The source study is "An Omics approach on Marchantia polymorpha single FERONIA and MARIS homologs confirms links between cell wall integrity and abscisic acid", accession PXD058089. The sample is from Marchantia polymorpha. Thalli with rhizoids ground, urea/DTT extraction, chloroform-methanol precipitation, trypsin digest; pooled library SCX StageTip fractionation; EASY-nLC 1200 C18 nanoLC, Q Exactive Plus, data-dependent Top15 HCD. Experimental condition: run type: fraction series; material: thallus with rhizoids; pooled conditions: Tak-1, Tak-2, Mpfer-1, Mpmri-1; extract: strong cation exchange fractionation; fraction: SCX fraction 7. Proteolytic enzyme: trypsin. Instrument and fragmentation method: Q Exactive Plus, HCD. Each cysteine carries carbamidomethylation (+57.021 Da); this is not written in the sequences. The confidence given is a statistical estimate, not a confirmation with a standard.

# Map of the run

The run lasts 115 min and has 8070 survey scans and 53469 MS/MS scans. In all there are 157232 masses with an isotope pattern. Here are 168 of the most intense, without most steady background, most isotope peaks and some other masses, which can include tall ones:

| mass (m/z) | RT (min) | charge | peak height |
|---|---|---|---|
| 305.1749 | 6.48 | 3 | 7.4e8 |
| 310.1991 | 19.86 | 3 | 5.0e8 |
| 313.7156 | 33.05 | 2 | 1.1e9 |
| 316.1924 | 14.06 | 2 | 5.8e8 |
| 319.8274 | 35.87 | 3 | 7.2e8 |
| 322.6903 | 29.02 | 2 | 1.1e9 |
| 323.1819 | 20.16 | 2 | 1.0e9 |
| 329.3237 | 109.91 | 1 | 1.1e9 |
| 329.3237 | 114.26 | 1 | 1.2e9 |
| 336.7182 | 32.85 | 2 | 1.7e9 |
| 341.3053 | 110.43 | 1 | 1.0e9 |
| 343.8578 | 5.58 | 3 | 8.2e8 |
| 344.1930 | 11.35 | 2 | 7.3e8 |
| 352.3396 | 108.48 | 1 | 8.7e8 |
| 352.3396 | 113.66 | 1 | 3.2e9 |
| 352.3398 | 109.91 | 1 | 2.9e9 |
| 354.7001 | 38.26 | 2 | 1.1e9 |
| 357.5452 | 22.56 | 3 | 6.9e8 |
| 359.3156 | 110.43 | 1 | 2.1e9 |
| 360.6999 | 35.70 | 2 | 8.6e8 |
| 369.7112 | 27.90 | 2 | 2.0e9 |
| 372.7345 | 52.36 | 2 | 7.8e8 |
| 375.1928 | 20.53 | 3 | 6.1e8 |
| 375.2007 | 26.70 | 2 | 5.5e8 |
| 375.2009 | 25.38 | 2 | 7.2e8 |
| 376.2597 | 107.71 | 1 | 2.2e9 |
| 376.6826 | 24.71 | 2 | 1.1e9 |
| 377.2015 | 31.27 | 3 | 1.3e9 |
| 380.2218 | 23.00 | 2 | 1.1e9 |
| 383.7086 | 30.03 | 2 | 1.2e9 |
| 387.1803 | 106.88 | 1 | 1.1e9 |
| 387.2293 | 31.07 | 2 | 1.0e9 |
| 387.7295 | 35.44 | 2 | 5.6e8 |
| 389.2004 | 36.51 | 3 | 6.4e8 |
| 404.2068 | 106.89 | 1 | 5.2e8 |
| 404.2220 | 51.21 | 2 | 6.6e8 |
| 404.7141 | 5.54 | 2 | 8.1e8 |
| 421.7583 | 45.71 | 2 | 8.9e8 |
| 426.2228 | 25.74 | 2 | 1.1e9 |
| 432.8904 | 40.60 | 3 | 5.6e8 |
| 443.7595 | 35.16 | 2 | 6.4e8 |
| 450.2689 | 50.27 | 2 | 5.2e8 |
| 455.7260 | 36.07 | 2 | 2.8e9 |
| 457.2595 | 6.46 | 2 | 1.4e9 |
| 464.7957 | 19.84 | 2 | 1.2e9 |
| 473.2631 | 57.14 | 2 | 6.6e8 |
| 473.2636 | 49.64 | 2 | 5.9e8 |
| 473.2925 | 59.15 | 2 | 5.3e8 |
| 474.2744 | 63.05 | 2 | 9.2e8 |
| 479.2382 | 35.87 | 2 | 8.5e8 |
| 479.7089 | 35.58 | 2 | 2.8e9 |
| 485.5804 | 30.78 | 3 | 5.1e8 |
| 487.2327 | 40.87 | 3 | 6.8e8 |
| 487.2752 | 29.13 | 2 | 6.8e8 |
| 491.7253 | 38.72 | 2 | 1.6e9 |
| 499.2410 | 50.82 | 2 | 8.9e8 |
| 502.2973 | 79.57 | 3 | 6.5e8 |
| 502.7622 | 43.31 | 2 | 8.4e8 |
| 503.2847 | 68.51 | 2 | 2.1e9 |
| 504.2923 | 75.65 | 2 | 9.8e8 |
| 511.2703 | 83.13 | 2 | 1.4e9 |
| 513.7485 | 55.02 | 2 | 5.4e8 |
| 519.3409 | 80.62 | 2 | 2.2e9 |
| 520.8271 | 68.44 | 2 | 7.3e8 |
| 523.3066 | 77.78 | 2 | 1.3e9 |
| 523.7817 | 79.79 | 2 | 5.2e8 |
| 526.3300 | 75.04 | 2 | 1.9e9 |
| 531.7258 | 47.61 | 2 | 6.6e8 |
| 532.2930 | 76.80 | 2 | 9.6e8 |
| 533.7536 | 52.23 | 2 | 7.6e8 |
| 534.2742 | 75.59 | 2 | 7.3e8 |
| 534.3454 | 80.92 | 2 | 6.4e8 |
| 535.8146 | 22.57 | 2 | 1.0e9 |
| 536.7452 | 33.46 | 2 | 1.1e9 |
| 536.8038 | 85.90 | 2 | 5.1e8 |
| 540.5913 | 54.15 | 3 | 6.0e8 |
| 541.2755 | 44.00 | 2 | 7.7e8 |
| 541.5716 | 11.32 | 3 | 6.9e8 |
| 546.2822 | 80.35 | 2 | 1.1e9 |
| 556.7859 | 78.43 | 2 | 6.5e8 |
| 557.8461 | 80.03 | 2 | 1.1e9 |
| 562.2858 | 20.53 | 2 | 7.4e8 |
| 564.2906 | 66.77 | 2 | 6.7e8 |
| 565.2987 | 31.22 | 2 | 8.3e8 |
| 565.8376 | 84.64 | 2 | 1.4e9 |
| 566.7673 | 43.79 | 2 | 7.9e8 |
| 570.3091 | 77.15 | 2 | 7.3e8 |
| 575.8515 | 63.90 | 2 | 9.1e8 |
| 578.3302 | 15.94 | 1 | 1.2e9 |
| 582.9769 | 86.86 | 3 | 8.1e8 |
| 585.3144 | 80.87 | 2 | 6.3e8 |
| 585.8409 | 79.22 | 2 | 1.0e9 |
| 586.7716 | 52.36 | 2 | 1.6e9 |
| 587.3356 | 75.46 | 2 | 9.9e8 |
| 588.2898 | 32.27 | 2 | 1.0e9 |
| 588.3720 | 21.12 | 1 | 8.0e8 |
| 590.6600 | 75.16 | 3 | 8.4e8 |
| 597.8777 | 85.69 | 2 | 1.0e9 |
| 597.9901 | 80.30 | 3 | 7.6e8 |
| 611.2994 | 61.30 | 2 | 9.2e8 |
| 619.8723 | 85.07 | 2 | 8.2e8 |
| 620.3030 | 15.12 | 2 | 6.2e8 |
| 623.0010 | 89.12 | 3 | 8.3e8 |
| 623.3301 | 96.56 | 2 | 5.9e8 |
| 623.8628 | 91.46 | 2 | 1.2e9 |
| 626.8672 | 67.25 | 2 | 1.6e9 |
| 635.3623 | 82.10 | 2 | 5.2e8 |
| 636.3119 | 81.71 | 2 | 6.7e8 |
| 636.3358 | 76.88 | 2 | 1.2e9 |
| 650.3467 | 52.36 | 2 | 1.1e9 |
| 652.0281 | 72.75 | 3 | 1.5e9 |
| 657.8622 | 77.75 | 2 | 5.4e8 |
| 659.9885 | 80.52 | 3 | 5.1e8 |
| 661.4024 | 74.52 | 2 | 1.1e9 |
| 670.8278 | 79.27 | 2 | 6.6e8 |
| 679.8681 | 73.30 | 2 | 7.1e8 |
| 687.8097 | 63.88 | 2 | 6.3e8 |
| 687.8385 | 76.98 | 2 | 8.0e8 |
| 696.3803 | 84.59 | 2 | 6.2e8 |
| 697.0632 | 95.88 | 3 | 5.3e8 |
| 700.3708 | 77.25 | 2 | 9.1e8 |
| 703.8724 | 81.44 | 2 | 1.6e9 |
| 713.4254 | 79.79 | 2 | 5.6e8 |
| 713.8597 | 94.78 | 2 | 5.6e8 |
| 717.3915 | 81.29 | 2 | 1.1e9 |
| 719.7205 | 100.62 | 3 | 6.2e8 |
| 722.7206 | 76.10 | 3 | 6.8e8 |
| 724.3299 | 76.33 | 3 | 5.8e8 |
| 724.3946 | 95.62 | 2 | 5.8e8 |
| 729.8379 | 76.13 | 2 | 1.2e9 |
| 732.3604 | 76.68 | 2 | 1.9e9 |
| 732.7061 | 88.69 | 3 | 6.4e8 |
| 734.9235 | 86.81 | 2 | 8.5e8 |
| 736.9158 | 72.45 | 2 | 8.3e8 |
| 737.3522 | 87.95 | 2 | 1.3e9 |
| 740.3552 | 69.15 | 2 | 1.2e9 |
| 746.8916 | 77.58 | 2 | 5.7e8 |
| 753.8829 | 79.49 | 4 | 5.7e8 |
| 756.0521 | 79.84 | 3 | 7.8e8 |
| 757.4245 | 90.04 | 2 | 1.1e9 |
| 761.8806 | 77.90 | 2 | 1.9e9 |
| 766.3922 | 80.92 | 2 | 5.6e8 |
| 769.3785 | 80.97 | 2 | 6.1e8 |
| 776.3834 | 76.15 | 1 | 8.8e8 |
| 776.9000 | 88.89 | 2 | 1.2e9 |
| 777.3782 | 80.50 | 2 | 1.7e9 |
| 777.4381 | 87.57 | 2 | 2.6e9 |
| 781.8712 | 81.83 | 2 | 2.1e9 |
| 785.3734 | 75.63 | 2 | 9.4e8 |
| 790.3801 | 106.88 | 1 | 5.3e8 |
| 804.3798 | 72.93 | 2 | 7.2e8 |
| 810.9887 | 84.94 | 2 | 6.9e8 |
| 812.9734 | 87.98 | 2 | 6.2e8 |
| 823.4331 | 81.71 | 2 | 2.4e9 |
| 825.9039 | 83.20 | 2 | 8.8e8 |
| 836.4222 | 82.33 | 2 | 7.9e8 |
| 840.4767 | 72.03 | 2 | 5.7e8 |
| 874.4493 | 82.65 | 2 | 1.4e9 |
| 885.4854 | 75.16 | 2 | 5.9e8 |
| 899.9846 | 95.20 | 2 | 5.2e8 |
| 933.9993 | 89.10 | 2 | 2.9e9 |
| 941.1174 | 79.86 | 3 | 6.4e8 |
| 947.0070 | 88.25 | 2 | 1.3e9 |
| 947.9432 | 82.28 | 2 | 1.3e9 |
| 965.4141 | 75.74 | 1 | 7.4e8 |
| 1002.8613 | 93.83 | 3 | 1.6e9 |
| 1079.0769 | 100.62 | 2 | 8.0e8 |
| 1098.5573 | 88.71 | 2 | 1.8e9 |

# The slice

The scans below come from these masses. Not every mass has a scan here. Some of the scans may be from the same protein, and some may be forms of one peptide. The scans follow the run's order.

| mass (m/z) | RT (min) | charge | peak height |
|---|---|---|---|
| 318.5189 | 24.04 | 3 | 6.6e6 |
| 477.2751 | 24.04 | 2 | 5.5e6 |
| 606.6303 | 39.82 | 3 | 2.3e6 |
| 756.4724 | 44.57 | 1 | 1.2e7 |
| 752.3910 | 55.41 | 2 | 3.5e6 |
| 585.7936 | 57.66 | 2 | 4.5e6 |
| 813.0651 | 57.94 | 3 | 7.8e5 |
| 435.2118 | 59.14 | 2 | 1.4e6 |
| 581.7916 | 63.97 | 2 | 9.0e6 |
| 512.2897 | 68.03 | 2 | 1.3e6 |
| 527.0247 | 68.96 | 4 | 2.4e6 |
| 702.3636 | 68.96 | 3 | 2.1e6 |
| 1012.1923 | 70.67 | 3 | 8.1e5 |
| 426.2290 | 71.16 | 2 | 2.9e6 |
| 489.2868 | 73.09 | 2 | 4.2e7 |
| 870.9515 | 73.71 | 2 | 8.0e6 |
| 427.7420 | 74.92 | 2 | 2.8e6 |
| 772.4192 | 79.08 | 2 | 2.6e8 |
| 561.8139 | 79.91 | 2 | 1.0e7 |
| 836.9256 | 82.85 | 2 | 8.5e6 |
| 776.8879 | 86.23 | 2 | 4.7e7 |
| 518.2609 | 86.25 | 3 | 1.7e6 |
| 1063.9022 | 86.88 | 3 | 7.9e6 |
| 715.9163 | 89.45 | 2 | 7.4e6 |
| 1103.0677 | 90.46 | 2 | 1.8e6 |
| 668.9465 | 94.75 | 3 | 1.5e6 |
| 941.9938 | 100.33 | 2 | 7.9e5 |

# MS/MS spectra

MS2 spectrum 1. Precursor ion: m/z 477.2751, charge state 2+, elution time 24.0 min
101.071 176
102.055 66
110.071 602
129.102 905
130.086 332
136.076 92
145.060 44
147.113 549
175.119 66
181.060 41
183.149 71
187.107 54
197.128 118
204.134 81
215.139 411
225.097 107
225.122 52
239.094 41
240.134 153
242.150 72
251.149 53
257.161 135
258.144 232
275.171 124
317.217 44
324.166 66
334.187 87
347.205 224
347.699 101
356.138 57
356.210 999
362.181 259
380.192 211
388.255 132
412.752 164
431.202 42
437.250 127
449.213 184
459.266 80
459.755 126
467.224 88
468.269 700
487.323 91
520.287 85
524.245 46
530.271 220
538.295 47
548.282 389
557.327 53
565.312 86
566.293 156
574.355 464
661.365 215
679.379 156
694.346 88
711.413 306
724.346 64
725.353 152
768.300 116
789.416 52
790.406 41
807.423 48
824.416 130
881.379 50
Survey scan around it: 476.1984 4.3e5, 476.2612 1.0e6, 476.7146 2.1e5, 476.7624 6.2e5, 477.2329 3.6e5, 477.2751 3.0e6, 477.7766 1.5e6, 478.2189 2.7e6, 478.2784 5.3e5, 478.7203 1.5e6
Annotation:
147.113 → y1+
275.171 → y2+
388.255 → y3+
487.323 → y4+
574.355 → y5+
711.413 → y6+
356.210 → y6++
412.752 → y7++
380.192 → b3+
467.224 → b4+
566.293 → b5+
679.379 → b6+
129.102 → y1-H2O+
130.086 → y1-NH3+
257.161 → y2-H2O+
258.144 → y2-NH3+
557.327 → y5-NH3+
347.205 → y6-H2O++
347.699 → y6-NH3++
225.122 → b2-H2O+
362.181 → b3-H2O+
449.213 → b4-H2O+
548.282 → b5-H2O+
661.365 → b6-H2O+
789.416 → b7-H2O+
790.406 → b7-NH3+
102.055 → a1+
215.139 → a2+
538.295 → a5+
468.269 → precursor-H2O++
187.107 → SV internal
225.097 → HS internal
242.150 → LQ internal
251.149 → LH internal
324.166 → HSV internal
437.250 → LHSV internal
101.071 → immonium Q
110.071 → immonium H
Proposed sequence: ELHSVLQK (confidence 99%)
From: Stress-response A/B barrel domain-containing protein (AXG93_150s1210, A0A176WEV8)

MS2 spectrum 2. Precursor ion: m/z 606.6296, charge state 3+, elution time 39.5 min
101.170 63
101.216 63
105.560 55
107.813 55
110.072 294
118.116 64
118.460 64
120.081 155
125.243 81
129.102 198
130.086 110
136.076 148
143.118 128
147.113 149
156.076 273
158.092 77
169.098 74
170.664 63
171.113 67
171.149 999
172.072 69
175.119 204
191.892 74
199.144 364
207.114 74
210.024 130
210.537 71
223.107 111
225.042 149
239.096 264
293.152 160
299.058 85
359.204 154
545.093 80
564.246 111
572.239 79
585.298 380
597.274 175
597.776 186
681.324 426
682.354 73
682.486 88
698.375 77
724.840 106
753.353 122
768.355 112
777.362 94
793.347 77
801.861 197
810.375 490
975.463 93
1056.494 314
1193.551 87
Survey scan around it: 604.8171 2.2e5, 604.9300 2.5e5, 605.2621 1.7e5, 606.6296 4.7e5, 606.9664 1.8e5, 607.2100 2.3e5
Annotation:
175.119 → y1+
359.204 → y3+
585.298 → y5+
293.152 → y5++
698.375 → y6+
1056.494 → y10+
1193.551 → y11+
597.274 → y11++
681.324 → y13++
724.840 → y14++
753.353 → y15++
810.375 → y16++
199.144 → b2+
158.092 → y1-NH3+
801.861 → y16-NH3++
171.149 → a2+
169.098 → PA internal
172.072 → NG internal
110.072 → immonium H
597.776 → y11++ 13C
Proposed sequence: VVNGSPAHGGDELPESPR (confidence 99%)
From: Translation initiation factor eIF2B subunit epsilon (Mp_6g16030, A0AAF6BSK2)

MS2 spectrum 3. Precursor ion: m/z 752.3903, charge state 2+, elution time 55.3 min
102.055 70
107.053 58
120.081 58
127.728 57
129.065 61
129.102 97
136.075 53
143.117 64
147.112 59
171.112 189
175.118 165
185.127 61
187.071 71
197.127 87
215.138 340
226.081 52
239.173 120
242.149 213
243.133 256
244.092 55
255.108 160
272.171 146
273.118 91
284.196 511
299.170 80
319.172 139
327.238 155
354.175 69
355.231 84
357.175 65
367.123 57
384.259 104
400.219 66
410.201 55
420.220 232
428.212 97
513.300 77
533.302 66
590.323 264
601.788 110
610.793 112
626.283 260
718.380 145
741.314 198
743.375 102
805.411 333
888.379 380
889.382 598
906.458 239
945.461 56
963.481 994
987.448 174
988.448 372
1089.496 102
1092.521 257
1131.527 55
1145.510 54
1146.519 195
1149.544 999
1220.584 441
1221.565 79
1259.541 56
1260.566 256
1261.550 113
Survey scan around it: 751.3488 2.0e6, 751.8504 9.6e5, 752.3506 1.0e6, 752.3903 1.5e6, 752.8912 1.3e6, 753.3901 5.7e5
Annotation:
175.118 → y1+
319.172 → y3+
420.220 → y4+
533.302 → y5+
590.323 → y6+
718.380 → y7+
805.411 → y8+
906.458 → y9+
963.481 → y10+
1092.521 → y11+
1149.544 → y12+
1220.584 → y13+
610.793 → y13++
171.112 → b2+
284.196 → b3+
355.231 → b4+
945.461 → y10-H2O+
1131.527 → y12-H2O+
601.788 → y13-H2O++
143.117 → a2+
327.238 → a4+
129.065 → AG internal
185.127 → LA internal
187.071 → GE internal
197.127 → LT-H2O internal
215.138 → LT internal
226.081 → GEG-H2O internal
242.149 → GLA internal
244.092 → GEG internal
255.108 → SQG-H2O internal
273.118 → SQG internal
299.170 → QGL internal
400.219 → QGLT internal
102.055 → immonium E
Proposed sequence: LGLAGEGTSQGLTGSR (confidence 99%)
From: UBA domain-containing protein (AXG93_3818s1080, A0A176VGX3)
Probably co-isolated: LENGTVFDSSYNR (2+), giving b2+ 243.133, b3+ 357.175, y5+ 626.283, y6+ 741.314, y7+ 888.379, y8+ 987.448, y10+ 1145.510

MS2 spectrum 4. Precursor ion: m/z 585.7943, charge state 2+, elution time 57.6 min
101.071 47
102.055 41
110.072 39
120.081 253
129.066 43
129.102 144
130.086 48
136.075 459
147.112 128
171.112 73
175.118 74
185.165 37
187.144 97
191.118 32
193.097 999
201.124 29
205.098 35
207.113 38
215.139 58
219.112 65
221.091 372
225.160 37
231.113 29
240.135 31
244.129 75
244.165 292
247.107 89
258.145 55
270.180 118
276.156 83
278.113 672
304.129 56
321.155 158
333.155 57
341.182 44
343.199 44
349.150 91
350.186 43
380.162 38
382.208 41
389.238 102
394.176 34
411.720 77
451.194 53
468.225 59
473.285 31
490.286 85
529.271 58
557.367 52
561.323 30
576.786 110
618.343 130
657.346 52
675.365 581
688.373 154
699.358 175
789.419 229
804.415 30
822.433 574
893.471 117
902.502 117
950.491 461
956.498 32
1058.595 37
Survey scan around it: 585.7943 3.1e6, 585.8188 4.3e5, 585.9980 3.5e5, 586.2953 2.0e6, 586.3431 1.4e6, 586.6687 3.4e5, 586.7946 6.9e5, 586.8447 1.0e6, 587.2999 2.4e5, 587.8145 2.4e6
Annotation:
147.112 → y1+
276.156 → y2+
389.238 → y3+
490.286 → y4+
561.323 → y5+
618.343 → y6+
675.365 → y7+
822.433 → y8+
411.720 → y8++
893.471 → y9+
950.491 → y10+
221.091 → b2+
278.113 → b3+
349.150 → b4+
129.102 → y1-H2O+
130.086 → y1-NH3+
258.145 → y2-H2O+
193.097 → a2+
321.155 → a4+
576.786 → precursor-H2O++
101.071 → GA-CO internal
129.066 → GA internal
187.144 → TL-CO internal
191.118 → AF-CO internal
205.098 → FG internal
215.139 → TL internal
219.112 → AF internal
333.155 → GAFG internal
343.199 → GATL internal
102.055 → immonium E
120.081 → immonium F
136.075 → immonium Y
Proposed sequence: GYGAFGGATLEK (confidence 99%)
From: Uncharacterized protein (AXG93_2891s1480, A0A176WNF6)

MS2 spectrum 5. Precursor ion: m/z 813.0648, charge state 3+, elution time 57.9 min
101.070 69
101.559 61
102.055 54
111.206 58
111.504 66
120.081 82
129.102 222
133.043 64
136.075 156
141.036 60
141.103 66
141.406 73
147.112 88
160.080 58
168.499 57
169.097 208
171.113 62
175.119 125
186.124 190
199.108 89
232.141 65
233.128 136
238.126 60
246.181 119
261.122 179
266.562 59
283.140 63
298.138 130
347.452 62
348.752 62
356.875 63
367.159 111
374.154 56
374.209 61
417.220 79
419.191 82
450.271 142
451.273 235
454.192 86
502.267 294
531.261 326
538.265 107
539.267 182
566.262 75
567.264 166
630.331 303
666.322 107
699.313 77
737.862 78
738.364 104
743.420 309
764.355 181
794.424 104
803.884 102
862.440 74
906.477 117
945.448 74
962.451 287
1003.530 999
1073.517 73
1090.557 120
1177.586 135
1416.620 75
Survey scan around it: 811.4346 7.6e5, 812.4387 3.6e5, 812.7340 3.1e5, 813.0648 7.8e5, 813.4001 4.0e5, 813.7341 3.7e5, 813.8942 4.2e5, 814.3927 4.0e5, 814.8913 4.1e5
Annotation:
175.119 → y1+
232.141 → y2+
417.220 → y4+
531.261 → y5+
630.331 → y6+
743.420 → y7+
906.477 → y8+
1003.530 → y9+
502.267 → y9++
1090.557 → y10+
1177.586 → y11+
737.862 → y14++
764.355 → b6+
962.451 → b8+
1416.620 → b13-NH3+
141.103 → PA-CO internal
169.097 → PA internal
171.113 → PT-CO internal
199.108 → PT internal
233.128 → YP-CO internal
261.122 → YP internal
298.138 → PAE internal
374.209 → PYL internal
101.070 → immonium Q
102.055 → immonium E
136.075 → immonium Y
738.364 → y14++ 13C
Proposed sequence: TKEQNYPTPAESSPYLVNGQGR at M+1 (confidence 99%)
From: UBA domain-containing protein (AXG93_3818s1080, A0A176VGX3)

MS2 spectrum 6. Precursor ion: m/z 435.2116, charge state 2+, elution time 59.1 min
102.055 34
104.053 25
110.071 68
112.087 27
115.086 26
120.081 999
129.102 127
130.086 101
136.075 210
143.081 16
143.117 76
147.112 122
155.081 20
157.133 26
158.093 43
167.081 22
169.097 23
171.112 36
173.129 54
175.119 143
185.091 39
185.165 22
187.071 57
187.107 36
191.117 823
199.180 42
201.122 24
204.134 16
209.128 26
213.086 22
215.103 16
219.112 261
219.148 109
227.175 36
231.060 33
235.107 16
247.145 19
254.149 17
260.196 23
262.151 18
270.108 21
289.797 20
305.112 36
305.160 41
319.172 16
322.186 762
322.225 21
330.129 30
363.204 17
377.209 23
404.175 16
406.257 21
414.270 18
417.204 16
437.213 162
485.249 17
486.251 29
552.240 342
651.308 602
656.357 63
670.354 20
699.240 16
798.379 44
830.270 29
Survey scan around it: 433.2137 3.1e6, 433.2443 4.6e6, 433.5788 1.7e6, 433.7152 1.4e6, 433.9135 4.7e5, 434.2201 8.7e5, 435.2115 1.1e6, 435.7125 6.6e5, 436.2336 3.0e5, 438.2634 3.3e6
Annotation: no assignments
Proposed sequence: unassigned

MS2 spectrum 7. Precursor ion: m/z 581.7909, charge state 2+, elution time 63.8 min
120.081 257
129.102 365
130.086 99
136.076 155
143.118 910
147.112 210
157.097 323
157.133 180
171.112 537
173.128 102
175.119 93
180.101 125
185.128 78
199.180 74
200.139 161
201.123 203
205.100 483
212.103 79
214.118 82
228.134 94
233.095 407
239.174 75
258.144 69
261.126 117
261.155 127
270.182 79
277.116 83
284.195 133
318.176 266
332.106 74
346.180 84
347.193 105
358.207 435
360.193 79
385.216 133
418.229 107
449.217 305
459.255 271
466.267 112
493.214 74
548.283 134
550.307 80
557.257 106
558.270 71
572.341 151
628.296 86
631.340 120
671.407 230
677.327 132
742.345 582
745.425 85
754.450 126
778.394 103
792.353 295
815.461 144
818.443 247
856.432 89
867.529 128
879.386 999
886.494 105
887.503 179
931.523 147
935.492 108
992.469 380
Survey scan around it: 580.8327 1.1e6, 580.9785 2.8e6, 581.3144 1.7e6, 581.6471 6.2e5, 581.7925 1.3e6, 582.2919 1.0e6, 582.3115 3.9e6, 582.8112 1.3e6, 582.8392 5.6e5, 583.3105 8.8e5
Annotation:
147.112 → y1+
261.155 → y2+
318.176 → y3+
449.217 → y4+
548.283 → y5+
677.327 → y6+
792.353 → y7+
879.386 → y8+
992.469 → y9+
171.112 → b2+
284.195 → b3+
129.102 → y1-H2O+
130.086 → y1-NH3+
143.118 → a2+
332.106 → SDE internal
Proposed sequence: GLLSDEVMGNK (confidence 99%)
From: Translation initiation factor eIF2B subunit epsilon (Mp_6g16030, A0AAF6BSK2)
Probably co-isolated: TMIM(ox)VLTPNK (2+), giving b2+ 233.095, b3+ 346.180, y3+ 358.207, y4+ 459.255, b4+ 493.214, y5+ 572.341, y6+ 671.407, y7+ 818.443, y8+ 931.523

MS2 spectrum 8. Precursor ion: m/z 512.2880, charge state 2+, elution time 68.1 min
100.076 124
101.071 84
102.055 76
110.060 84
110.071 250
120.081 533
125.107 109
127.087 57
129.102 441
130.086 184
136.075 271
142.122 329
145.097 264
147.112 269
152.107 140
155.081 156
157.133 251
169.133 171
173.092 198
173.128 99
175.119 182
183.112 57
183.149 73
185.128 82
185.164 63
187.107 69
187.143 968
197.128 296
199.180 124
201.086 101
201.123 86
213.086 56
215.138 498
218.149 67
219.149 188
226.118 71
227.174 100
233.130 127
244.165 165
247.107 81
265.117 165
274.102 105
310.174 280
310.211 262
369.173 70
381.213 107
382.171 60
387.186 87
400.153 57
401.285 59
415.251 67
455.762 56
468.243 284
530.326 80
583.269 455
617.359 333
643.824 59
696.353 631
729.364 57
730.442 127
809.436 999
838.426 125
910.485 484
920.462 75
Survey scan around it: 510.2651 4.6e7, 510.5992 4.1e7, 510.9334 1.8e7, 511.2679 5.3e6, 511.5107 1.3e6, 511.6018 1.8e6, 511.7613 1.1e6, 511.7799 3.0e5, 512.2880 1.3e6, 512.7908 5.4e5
Annotation:
147.112 → y1+
310.174 → y2+
381.213 → y3+
468.243 → y4+
583.269 → y5+
696.353 → y6+
809.436 → y7+
910.485 → y8+
215.138 → b2+
129.102 → y1-H2O+
130.086 → y1-NH3+
197.128 → b2-H2O+
310.211 → b3-H2O+
187.143 → a2+
199.180 → LL-CO internal
227.174 → LL internal
274.102 → DSA internal
387.186 → LDSA internal
136.075 → immonium Y
Proposed sequence: LTLLDSAYK (confidence 99%)
From: FPL domain-containing protein (Mp_3g05320, A0AAF6AXN0)

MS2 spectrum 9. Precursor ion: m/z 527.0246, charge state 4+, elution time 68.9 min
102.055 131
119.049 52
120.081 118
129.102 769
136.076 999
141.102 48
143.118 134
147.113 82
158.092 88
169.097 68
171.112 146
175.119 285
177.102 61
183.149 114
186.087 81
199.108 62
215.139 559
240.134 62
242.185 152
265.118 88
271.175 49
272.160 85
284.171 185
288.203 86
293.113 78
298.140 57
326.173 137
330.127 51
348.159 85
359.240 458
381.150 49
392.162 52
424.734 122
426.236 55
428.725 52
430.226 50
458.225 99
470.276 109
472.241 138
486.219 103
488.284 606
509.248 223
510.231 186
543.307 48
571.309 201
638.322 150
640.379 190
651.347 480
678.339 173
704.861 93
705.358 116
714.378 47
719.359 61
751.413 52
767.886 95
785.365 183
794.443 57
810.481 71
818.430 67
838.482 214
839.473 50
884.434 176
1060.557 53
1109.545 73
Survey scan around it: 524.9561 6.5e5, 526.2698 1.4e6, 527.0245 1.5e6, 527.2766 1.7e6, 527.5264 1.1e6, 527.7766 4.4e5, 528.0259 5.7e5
Annotation:
175.119 → y1+
288.203 → y2+
359.240 → y3+
488.284 → y4+
651.347 → y5+
326.173 → y5++
1109.545 → y9+
719.359 → y12++
767.886 → y13++
242.185 → b2+
472.241 → b4+
571.309 → b5+
678.339 → b12++
158.092 → y1-NH3+
271.175 → y2-NH3+
470.276 → y4-H2O+
141.102 → PA-CO internal
169.097 → PA internal
265.118 → YE-CO internal
293.113 → YE internal
298.140 → PAE internal
330.127 → DDV internal
426.236 → PAEK internal
430.226 → AEKT internal
458.225 → KDDV internal
102.055 → immonium E
136.076 → immonium Y
Proposed sequence: IKDDVPAEKTEEVYEALR (confidence 99%)
From: Stress-response A/B barrel domain-containing protein (AXG93_150s1210, A0A176WEV8)

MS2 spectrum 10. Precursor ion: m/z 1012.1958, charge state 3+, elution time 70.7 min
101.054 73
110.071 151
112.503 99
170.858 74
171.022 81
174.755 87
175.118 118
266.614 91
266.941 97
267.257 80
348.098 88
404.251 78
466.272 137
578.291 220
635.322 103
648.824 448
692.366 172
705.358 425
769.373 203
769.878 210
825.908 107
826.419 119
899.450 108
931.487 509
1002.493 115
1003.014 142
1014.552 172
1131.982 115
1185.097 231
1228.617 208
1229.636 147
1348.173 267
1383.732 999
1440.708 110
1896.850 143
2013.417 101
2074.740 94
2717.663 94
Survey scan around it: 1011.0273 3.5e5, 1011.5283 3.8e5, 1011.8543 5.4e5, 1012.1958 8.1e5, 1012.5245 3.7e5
Annotation:
175.118 → y1+
466.272 → y4+
1014.552 → y10+
1229.636 → y12+
1383.732 → y14+
692.366 → y14++
1185.097 → y24++
1228.617 → y25++
1348.173 → y28++
931.487 → y29+++
578.291 → b7+
769.373 → b17++
825.908 → b18++
635.322 → y13-NH3++
110.071 → immonium H
769.878 → b17++ 13C
Proposed sequence: GPSPPAASPTSGPPQAHIPGNTPPSGPLPPPR at M+1 (confidence 60%); alternatively anything else (confidence 40%)
From: Uncharacterized protein (MARPO_0028s0110, A0A2R6X9M6), if the peptide is right

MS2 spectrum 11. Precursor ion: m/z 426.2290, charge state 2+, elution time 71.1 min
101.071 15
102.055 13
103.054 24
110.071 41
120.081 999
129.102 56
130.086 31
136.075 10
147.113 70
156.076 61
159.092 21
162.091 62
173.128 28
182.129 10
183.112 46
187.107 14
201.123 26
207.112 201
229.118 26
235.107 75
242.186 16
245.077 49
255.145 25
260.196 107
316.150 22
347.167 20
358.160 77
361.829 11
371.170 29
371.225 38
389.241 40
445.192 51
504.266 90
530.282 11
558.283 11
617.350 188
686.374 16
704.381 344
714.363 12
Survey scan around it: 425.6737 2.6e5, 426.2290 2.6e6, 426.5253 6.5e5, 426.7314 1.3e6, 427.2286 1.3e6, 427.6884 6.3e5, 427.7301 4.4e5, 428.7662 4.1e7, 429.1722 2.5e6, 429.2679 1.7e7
Annotation:
147.113 → y1+
260.196 → y2+
389.241 → y3+
504.266 → y4+
617.350 → y5+
704.381 → y6+
235.107 → b2+
129.102 → y1-H2O+
130.086 → y1-NH3+
242.186 → y2-H2O+
371.225 → y3-H2O+
686.374 → y6-H2O+
207.112 → a2+
173.128 → SL-CO internal
183.112 → SL-H2O internal
201.123 → SL internal
229.118 → LD internal
245.077 → DE internal
316.150 → SLD internal
358.160 → LDE internal
445.192 → SLDE internal
102.055 → immonium E
120.081 → immonium F
Proposed sequence: FSLDELK (confidence 99%)
From: FPL domain-containing protein (Mp_3g05320, A0AAF6AXN0)

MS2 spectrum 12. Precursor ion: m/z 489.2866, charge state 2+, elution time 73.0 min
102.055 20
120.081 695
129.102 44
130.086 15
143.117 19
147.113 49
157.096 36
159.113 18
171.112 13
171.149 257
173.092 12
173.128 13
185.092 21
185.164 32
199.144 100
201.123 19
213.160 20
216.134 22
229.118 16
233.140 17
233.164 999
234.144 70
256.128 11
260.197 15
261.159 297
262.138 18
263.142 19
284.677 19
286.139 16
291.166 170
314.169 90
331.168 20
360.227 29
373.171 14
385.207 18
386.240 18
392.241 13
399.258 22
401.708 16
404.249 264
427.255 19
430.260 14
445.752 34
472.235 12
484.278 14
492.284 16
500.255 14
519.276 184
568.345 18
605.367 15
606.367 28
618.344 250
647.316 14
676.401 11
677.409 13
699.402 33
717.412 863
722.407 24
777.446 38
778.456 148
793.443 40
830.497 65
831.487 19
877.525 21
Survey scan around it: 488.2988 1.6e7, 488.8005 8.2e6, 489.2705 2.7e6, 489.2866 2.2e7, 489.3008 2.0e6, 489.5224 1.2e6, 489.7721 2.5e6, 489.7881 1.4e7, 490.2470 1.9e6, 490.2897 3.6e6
Annotation:
147.113 → y1+
234.144 → y2+
291.166 → y3+
404.249 → y4+
519.276 → y5+
618.344 → y6+
717.412 → y7+
830.497 → y8+
261.159 → b2+
360.227 → b3+
129.102 → y1-H2O+
130.086 → y1-NH3+
216.134 → y2-H2O+
386.240 → y4-H2O+
699.402 → y7-H2O+
233.164 → a2+
143.117 → IG-CO internal
171.112 → IG internal
171.149 → VV-CO internal
185.164 → IV-CO internal
199.144 → VV internal
201.123 → DI-CO internal
213.160 → IV internal
229.118 → DI internal
286.139 → DIG internal
314.169 → VVD internal
373.171 → DIGS internal
385.207 → VDIG internal
427.255 → IVVD internal
120.081 → immonium F
Proposed sequence: FIVVDIGSK (confidence 99%)
From: Stress-response A/B barrel domain-containing protein (AXG93_150s1210, A0A176WEV8)

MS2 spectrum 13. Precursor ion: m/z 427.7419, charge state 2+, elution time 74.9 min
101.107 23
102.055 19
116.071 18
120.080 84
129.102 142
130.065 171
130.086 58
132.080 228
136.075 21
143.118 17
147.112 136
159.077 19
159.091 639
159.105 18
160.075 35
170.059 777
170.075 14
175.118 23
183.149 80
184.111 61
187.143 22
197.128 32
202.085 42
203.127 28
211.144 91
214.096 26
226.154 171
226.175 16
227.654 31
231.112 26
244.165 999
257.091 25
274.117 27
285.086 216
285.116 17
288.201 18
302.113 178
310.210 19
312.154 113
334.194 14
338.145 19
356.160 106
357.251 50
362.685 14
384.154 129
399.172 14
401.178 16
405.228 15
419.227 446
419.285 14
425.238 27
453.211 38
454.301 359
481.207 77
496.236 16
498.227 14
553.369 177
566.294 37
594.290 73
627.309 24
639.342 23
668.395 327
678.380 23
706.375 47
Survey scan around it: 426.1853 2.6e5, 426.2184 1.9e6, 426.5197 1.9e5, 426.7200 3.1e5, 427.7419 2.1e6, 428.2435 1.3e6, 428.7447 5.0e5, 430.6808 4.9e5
Annotation:
147.112 → y1+
244.165 → y2+
357.251 → y3+
454.301 → y4+
227.654 → y4++
553.369 → y5+
668.395 → y6+
302.113 → b2+
401.178 → b3+
129.102 → y1-H2O+
130.086 → y1-NH3+
226.154 → y2-H2O+
274.117 → a2+
419.227 → precursor-NH3++
183.149 → PL-CO internal
197.128 → VP internal
211.144 → PL internal
310.210 → VPL internal
312.154 → DVP internal
425.238 → DVPL internal
101.107 → immonium K
159.091 → immonium W
Proposed sequence: WDVPLPK (confidence 99%)
From: Ribosome biogenesis protein NSA2 homolog (AXG93_2278s1370, A0A176WG08)

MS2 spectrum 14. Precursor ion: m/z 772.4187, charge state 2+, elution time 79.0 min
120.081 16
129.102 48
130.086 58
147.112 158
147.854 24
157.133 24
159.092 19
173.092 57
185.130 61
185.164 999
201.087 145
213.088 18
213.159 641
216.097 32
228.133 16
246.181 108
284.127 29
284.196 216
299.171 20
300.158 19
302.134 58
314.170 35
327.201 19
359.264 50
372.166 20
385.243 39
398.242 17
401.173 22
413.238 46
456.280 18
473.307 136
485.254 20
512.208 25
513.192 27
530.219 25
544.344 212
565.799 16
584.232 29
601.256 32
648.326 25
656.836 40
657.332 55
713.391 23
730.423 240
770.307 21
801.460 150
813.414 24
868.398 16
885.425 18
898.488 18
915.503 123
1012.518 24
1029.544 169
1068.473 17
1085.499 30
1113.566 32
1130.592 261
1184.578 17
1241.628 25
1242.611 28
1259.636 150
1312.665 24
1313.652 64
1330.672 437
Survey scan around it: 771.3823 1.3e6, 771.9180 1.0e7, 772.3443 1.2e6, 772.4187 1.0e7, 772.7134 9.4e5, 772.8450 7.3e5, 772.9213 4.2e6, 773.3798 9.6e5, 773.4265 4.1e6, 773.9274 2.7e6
Annotation: no assignments
Proposed sequence: no confident match

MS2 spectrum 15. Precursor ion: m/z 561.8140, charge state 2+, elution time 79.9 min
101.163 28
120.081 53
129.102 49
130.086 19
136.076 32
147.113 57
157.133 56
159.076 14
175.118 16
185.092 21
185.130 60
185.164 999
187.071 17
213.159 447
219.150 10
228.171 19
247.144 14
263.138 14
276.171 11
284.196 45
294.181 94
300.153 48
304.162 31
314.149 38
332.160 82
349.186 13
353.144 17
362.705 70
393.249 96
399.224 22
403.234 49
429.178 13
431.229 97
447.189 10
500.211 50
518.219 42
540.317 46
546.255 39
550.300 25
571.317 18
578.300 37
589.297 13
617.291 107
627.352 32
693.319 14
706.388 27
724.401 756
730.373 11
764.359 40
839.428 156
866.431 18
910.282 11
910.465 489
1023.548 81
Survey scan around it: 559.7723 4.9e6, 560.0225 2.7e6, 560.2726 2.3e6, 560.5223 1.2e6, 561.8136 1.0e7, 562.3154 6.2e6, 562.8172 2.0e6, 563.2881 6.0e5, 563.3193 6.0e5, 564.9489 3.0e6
Annotation:
147.113 → y1+
294.181 → y2+
393.249 → y3+
540.317 → y4+
627.352 → y5+
724.401 → y6+
362.705 → y6++
839.428 → y7+
910.465 → y8+
1023.548 → y9+
213.159 → b2+
284.196 → b3+
399.224 → b4+
730.373 → b7+
129.102 → y1-H2O+
130.086 → y1-NH3+
276.171 → y2-H2O+
706.388 → y6-H2O+
185.164 → a2+
157.133 → LA-CO internal
159.076 → AD-CO internal
185.092 → PS internal
185.130 → LA internal
187.071 → AD internal
219.150 → FV-CO internal
247.144 → FV internal
300.153 → LAD internal
314.149 → PSF-H2O internal
332.160 → PSF internal
431.229 → PSFV internal
447.189 → DPSF internal
578.300 → PSFVF internal
120.081 → immonium F
Proposed sequence: VLADPSFVFK (confidence 99%)
From: Uncharacterized protein (AXG93_2891s1480, A0A176WNF6)

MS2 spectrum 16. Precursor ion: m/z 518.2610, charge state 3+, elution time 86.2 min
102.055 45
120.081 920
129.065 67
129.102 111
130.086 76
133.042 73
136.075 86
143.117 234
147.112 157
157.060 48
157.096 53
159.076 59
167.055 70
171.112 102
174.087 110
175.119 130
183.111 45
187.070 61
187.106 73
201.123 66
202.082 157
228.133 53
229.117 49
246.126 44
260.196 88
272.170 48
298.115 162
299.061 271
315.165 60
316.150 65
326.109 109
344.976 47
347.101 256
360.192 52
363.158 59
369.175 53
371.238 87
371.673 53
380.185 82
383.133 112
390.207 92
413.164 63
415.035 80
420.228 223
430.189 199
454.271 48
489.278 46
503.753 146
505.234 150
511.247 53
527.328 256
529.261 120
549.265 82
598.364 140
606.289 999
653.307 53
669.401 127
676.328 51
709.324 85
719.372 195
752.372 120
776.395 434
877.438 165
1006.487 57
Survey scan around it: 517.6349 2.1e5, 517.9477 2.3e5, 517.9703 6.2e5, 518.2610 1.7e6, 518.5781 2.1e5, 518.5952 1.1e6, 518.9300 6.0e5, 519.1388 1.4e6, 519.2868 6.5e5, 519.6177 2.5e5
Annotation:
147.112 → y1+
260.196 → y2+
420.228 → y3+
549.265 → y4+
606.289 → y5+
719.372 → y6+
360.192 → y6++
776.395 → y7+
877.438 → y8+
202.082 → b2+
315.165 → b3+
430.189 → b4+
529.261 → b5+
676.328 → b6+
129.102 → y1-H2O+
130.086 → y1-NH3+
380.185 → y7-NH3++
503.753 → y9-H2O++
413.164 → b4-NH3+
511.247 → b5-H2O+
174.087 → a2+
143.117 → GL-CO internal
159.076 → TG internal
171.112 → GL internal
183.111 → SL-H2O internal
187.070 → GE internal
201.123 → SL internal
228.133 → GLG internal
229.117 → LD internal
316.150 → SLD internal
347.101 → GEC internal
102.055 → immonium E
120.081 → immonium F
133.042 → immonium C(cam)
Proposed sequence: NSLDVFTGLGECLK (confidence 99%)
From: Uncharacterized protein (Mp_zg00240, A0A176VHM5)

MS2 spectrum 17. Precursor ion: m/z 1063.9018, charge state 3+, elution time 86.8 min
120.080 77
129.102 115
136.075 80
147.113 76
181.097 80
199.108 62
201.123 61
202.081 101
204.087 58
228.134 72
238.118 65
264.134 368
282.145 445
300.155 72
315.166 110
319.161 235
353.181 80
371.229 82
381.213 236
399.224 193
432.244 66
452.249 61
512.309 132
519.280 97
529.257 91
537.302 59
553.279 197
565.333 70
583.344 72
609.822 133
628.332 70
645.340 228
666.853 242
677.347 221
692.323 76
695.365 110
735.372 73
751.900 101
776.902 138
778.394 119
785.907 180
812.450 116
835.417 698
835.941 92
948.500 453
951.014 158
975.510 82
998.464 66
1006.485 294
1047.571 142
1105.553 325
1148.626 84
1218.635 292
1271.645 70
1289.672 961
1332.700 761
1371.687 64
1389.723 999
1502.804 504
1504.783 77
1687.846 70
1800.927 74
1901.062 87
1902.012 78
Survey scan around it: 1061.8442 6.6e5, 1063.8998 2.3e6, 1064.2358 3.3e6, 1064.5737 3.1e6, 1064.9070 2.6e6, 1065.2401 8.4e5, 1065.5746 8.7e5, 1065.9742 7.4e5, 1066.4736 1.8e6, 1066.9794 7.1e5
Annotation:
147.113 → y1+
319.161 → y3+
432.244 → y4+
519.280 → y5+
677.347 → y7+
778.394 → y8+
835.417 → y9+
948.500 → y10+
1047.571 → y11+
1148.626 → y12+
1332.700 → y14+
666.853 → y14++
1389.723 → y15+
695.365 → y15++
1502.804 → y16+
751.900 → y16++
951.014 → y20++
202.081 → b2+
315.166 → b3+
735.372 → b6+
1006.485 → b9+
1105.553 → b10+
553.279 → b10++
1218.635 → b11+
609.822 → b11++
1289.672 → b12+
645.340 → b12++
129.102 → y1-H2O+
785.907 → b15-H2O++
835.941 → b16-NH3++
181.097 → PT-H2O internal
199.108 → PT internal
201.123 → TV internal
228.134 → NI internal
282.145 → PTT-H2O internal
300.155 → PTT internal
371.229 → TVIG internal
399.224 → PTTV internal
512.309 → PTTVI internal
136.075 → immonium Y
Proposed sequence: SNIYKEDGVVLAPTTVIGPSTVLGTGTSIGDK (confidence 99%)
From: Translation initiation factor eIF2B subunit epsilon (Mp_6g16030, A0AAF6BSK2)

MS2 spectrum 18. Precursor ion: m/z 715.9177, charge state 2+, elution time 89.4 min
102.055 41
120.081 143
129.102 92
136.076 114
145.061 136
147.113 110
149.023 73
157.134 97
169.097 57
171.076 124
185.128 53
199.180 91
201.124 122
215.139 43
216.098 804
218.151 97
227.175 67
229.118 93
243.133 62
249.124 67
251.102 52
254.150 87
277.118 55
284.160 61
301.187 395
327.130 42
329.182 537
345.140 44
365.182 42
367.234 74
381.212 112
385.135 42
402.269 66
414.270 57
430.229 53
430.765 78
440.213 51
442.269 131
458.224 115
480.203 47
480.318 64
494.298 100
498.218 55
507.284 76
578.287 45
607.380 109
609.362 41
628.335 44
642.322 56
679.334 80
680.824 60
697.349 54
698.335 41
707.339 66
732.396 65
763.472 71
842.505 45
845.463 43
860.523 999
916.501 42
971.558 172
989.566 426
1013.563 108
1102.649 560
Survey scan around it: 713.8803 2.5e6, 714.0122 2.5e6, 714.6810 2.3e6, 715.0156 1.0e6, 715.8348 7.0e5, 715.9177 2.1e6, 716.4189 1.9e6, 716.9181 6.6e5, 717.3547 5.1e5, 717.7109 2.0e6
Annotation:
147.113 → y1+
381.212 → y3+
494.298 → y4+
607.380 → y5+
763.472 → y7+
860.523 → y8+
430.765 → y8++
989.566 → y9+
1102.649 → y10+
145.061 → b2+
216.098 → b3+
329.182 → b4+
442.269 → b5+
129.102 → y1-H2O+
842.505 → y8-H2O+
971.558 → y9-H2O+
301.187 → a4+
414.270 → a5+
157.134 → AI-CO internal
185.128 → AI internal
199.180 → II-CO internal
201.124 → LS internal
215.139 → IE-CO internal
227.175 → II internal
243.133 → IE internal
254.150 → PGV internal
367.234 → PGVL internal
480.318 → PGVLL internal
102.055 → immonium E
120.081 → immonium F
Proposed sequence: SGAIIEPGVLLSFK (confidence 99%)
From: Translation initiation factor eIF2B subunit epsilon (Mp_6g16030, A0AAF6BSK2)

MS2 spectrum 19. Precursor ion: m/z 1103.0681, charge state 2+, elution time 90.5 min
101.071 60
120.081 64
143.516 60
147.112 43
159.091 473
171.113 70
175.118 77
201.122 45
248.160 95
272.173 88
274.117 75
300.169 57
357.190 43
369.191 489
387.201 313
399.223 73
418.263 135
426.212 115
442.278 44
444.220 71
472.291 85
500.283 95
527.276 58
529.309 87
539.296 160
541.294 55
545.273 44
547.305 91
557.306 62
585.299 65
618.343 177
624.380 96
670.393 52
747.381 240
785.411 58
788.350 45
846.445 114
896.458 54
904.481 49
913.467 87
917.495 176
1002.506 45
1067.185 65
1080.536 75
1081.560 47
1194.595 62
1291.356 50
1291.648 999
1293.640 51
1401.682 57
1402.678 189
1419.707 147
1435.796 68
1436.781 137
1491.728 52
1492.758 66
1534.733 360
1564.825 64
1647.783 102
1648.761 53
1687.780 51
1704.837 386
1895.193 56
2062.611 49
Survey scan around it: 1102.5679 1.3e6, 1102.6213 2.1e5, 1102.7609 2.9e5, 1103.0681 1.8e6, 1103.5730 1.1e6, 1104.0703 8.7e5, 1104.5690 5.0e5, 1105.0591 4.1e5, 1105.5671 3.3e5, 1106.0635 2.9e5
Annotation:
147.112 → y1+
248.160 → y2+
418.263 → y4+
547.305 → y5+
618.343 → y6+
747.381 → y7+
846.445 → y8+
917.495 → y9+
1194.595 → y11+
1291.648 → y12+
1419.707 → y13+
1534.733 → y14+
1704.837 → y16+
1002.506 → y18++
201.122 → b2+
387.201 → b3+
500.283 → b4+
557.306 → b5+
670.393 → b6+
785.411 → b7+
913.467 → b8+
1401.682 → y13-H2O+
1402.678 → y13-NH3+
369.191 → b3-H2O+
539.296 → b5-H2O+
896.458 → b8-NH3+
472.291 → a4+
529.309 → a5+
171.113 → LG internal
272.173 → WL-CO internal
274.117 → SW internal
300.169 → WL internal
357.190 → WLG internal
399.223 → LGLD internal
444.220 → SWLG internal
545.273 → PNYAV internal
101.071 → immonium Q
159.091 → immonium W
Proposed sequence: LSWLGLDQPNYAVEAEGLTK at M+1 (confidence 99%)
From: Uncharacterized protein (AXG93_2891s1480, A0A176WNF6)

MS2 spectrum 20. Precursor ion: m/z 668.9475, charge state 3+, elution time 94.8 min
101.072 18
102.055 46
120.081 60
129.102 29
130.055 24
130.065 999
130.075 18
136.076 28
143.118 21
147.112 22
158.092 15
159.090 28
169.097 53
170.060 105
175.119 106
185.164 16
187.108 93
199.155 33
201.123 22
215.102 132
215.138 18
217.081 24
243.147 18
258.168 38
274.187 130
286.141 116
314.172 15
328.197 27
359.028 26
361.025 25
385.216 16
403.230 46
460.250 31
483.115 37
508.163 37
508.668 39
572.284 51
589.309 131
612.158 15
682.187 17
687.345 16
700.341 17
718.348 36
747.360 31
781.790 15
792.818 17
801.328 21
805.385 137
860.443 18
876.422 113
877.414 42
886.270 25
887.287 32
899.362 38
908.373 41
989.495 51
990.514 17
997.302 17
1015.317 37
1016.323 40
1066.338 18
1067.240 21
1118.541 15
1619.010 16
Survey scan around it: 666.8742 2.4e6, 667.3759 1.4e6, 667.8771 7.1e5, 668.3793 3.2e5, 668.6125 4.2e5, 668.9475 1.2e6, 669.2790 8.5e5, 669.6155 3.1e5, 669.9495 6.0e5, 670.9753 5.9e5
Annotation: no assignments
Proposed sequence: no peptide assigned

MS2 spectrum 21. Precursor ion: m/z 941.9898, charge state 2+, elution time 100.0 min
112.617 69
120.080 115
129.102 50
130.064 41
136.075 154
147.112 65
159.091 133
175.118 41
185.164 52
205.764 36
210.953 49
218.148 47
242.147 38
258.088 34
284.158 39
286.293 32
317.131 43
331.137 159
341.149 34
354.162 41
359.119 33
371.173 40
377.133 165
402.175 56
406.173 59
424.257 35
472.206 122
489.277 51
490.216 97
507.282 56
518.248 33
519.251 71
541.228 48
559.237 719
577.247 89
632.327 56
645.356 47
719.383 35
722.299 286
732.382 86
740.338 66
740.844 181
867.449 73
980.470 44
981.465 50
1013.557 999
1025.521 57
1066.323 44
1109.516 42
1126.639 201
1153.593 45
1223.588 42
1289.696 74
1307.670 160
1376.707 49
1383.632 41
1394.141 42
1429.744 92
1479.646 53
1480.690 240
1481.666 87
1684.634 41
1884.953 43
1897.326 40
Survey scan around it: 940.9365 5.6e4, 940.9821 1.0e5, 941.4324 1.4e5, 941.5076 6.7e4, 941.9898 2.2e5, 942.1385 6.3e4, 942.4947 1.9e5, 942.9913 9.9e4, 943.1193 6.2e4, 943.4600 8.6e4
Annotation: no assignments
Proposed sequence: no peptide assigned

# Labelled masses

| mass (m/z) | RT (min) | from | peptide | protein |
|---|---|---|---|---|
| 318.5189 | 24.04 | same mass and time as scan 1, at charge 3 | ELHSVLQK | Stress-response A/B barrel domain-containing protein (A0A176WEV8) |
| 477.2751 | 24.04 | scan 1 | ELHSVLQK | Stress-response A/B barrel domain-containing protein (A0A176WEV8) |
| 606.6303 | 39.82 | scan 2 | VVNGSPAHGGDELPESPR | Translation initiation factor eIF2B subunit epsilon (A0AAF6BSK2) |
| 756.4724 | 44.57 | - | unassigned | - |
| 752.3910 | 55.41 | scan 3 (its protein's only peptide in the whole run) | LGLAGEGTSQGLTGSR | UBA domain-containing protein (A0A176VGX3) (rests on one peptide) |
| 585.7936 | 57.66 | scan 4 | GYGAFGGATLEK | Uncharacterized protein (A0A176WNF6) |
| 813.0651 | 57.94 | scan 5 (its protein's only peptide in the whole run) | TKEQNYPTPAESSPYLVNGQGR at M+1 | UBA domain-containing protein (A0A176VGX3) (rests on one peptide) |
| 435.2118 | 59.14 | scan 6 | unassigned | - |
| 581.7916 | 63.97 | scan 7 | GLLSDEVMGNK | Translation initiation factor eIF2B subunit epsilon (A0AAF6BSK2) |
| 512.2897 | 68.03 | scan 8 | LTLLDSAYK | FPL domain-containing protein (A0AAF6AXN0) |
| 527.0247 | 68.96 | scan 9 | IKDDVPAEKTEEVYEALR | Stress-response A/B barrel domain-containing protein (A0A176WEV8) |
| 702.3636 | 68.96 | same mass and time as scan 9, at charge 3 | IKDDVPAEKTEEVYEALR | Stress-response A/B barrel domain-containing protein (A0A176WEV8) |
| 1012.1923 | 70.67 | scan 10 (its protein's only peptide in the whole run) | GPSPPAASPTSGPPQAHIPGNTPPSGPLPPPR at M+1 (uncertain) | Uncharacterized protein (A0A2R6X9M6), if the peptide is right (rests on one peptide) |
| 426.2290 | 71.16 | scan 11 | FSLDELK | FPL domain-containing protein (A0AAF6AXN0) |
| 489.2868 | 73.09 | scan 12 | FIVVDIGSK | Stress-response A/B barrel domain-containing protein (A0A176WEV8) |
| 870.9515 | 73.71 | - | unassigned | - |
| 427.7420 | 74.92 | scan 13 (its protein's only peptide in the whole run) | WDVPLPK | Ribosome biogenesis protein NSA2 homolog (A0A176WG08) (rests on one peptide) |
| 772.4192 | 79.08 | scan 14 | unassigned | - |
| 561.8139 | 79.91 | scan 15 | VLADPSFVFK | Uncharacterized protein (A0A176WNF6) |
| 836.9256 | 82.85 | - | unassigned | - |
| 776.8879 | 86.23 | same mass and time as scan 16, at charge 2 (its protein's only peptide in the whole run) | NSLDVFTGLGECLK | Uncharacterized protein (A0A176VHM5) (rests on one peptide) |
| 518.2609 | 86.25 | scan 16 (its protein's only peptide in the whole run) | NSLDVFTGLGECLK | Uncharacterized protein (A0A176VHM5) (rests on one peptide) |
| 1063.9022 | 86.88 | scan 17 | SNIYKEDGVVLAPTTVIGPSTVLGTGTSIGDK | Translation initiation factor eIF2B subunit epsilon (A0AAF6BSK2) |
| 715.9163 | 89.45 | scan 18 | SGAIIEPGVLLSFK | Translation initiation factor eIF2B subunit epsilon (A0AAF6BSK2) |
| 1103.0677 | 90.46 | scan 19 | LSWLGLDQPNYAVEAEGLTK at M+1 | Uncharacterized protein (A0A176WNF6) |
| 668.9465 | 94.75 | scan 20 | unassigned | - |
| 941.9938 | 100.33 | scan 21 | unassigned | - |

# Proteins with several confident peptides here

- Scans 1, 9 and 12: 3 peptides of Stress-response A/B barrel domain-containing protein (AXG93_150s1210, A0A176WEV8). These scans cover residues 141-158, 312-319 and 329-337 of its 337 residues.
- Scans 2, 7, 17 and 18: 4 peptides of Translation initiation factor eIF2B subunit epsilon (Mp_6g16030, A0AAF6BSK2). These scans cover residues 266-276, 329-360, 410-423 and 476-493 of its 745 residues.
- Scans 3 and 5: 2 peptides of UBA domain-containing protein (AXG93_3818s1080, A0A176VGX3). These scans cover residues 287-308 and 618-633 of its 678 residues.
- Scans 4, 15 and 19: 3 peptides of Uncharacterized protein (AXG93_2891s1480, A0A176WNF6). These scans cover residues 141-152, 293-302 and 494-513 of its 572 residues.
- Scans 8 and 11: 2 peptides of FPL domain-containing protein (Mp_3g05320, A0AAF6AXN0). These scans cover residues 10-16 and 596-604 of its 889 residues.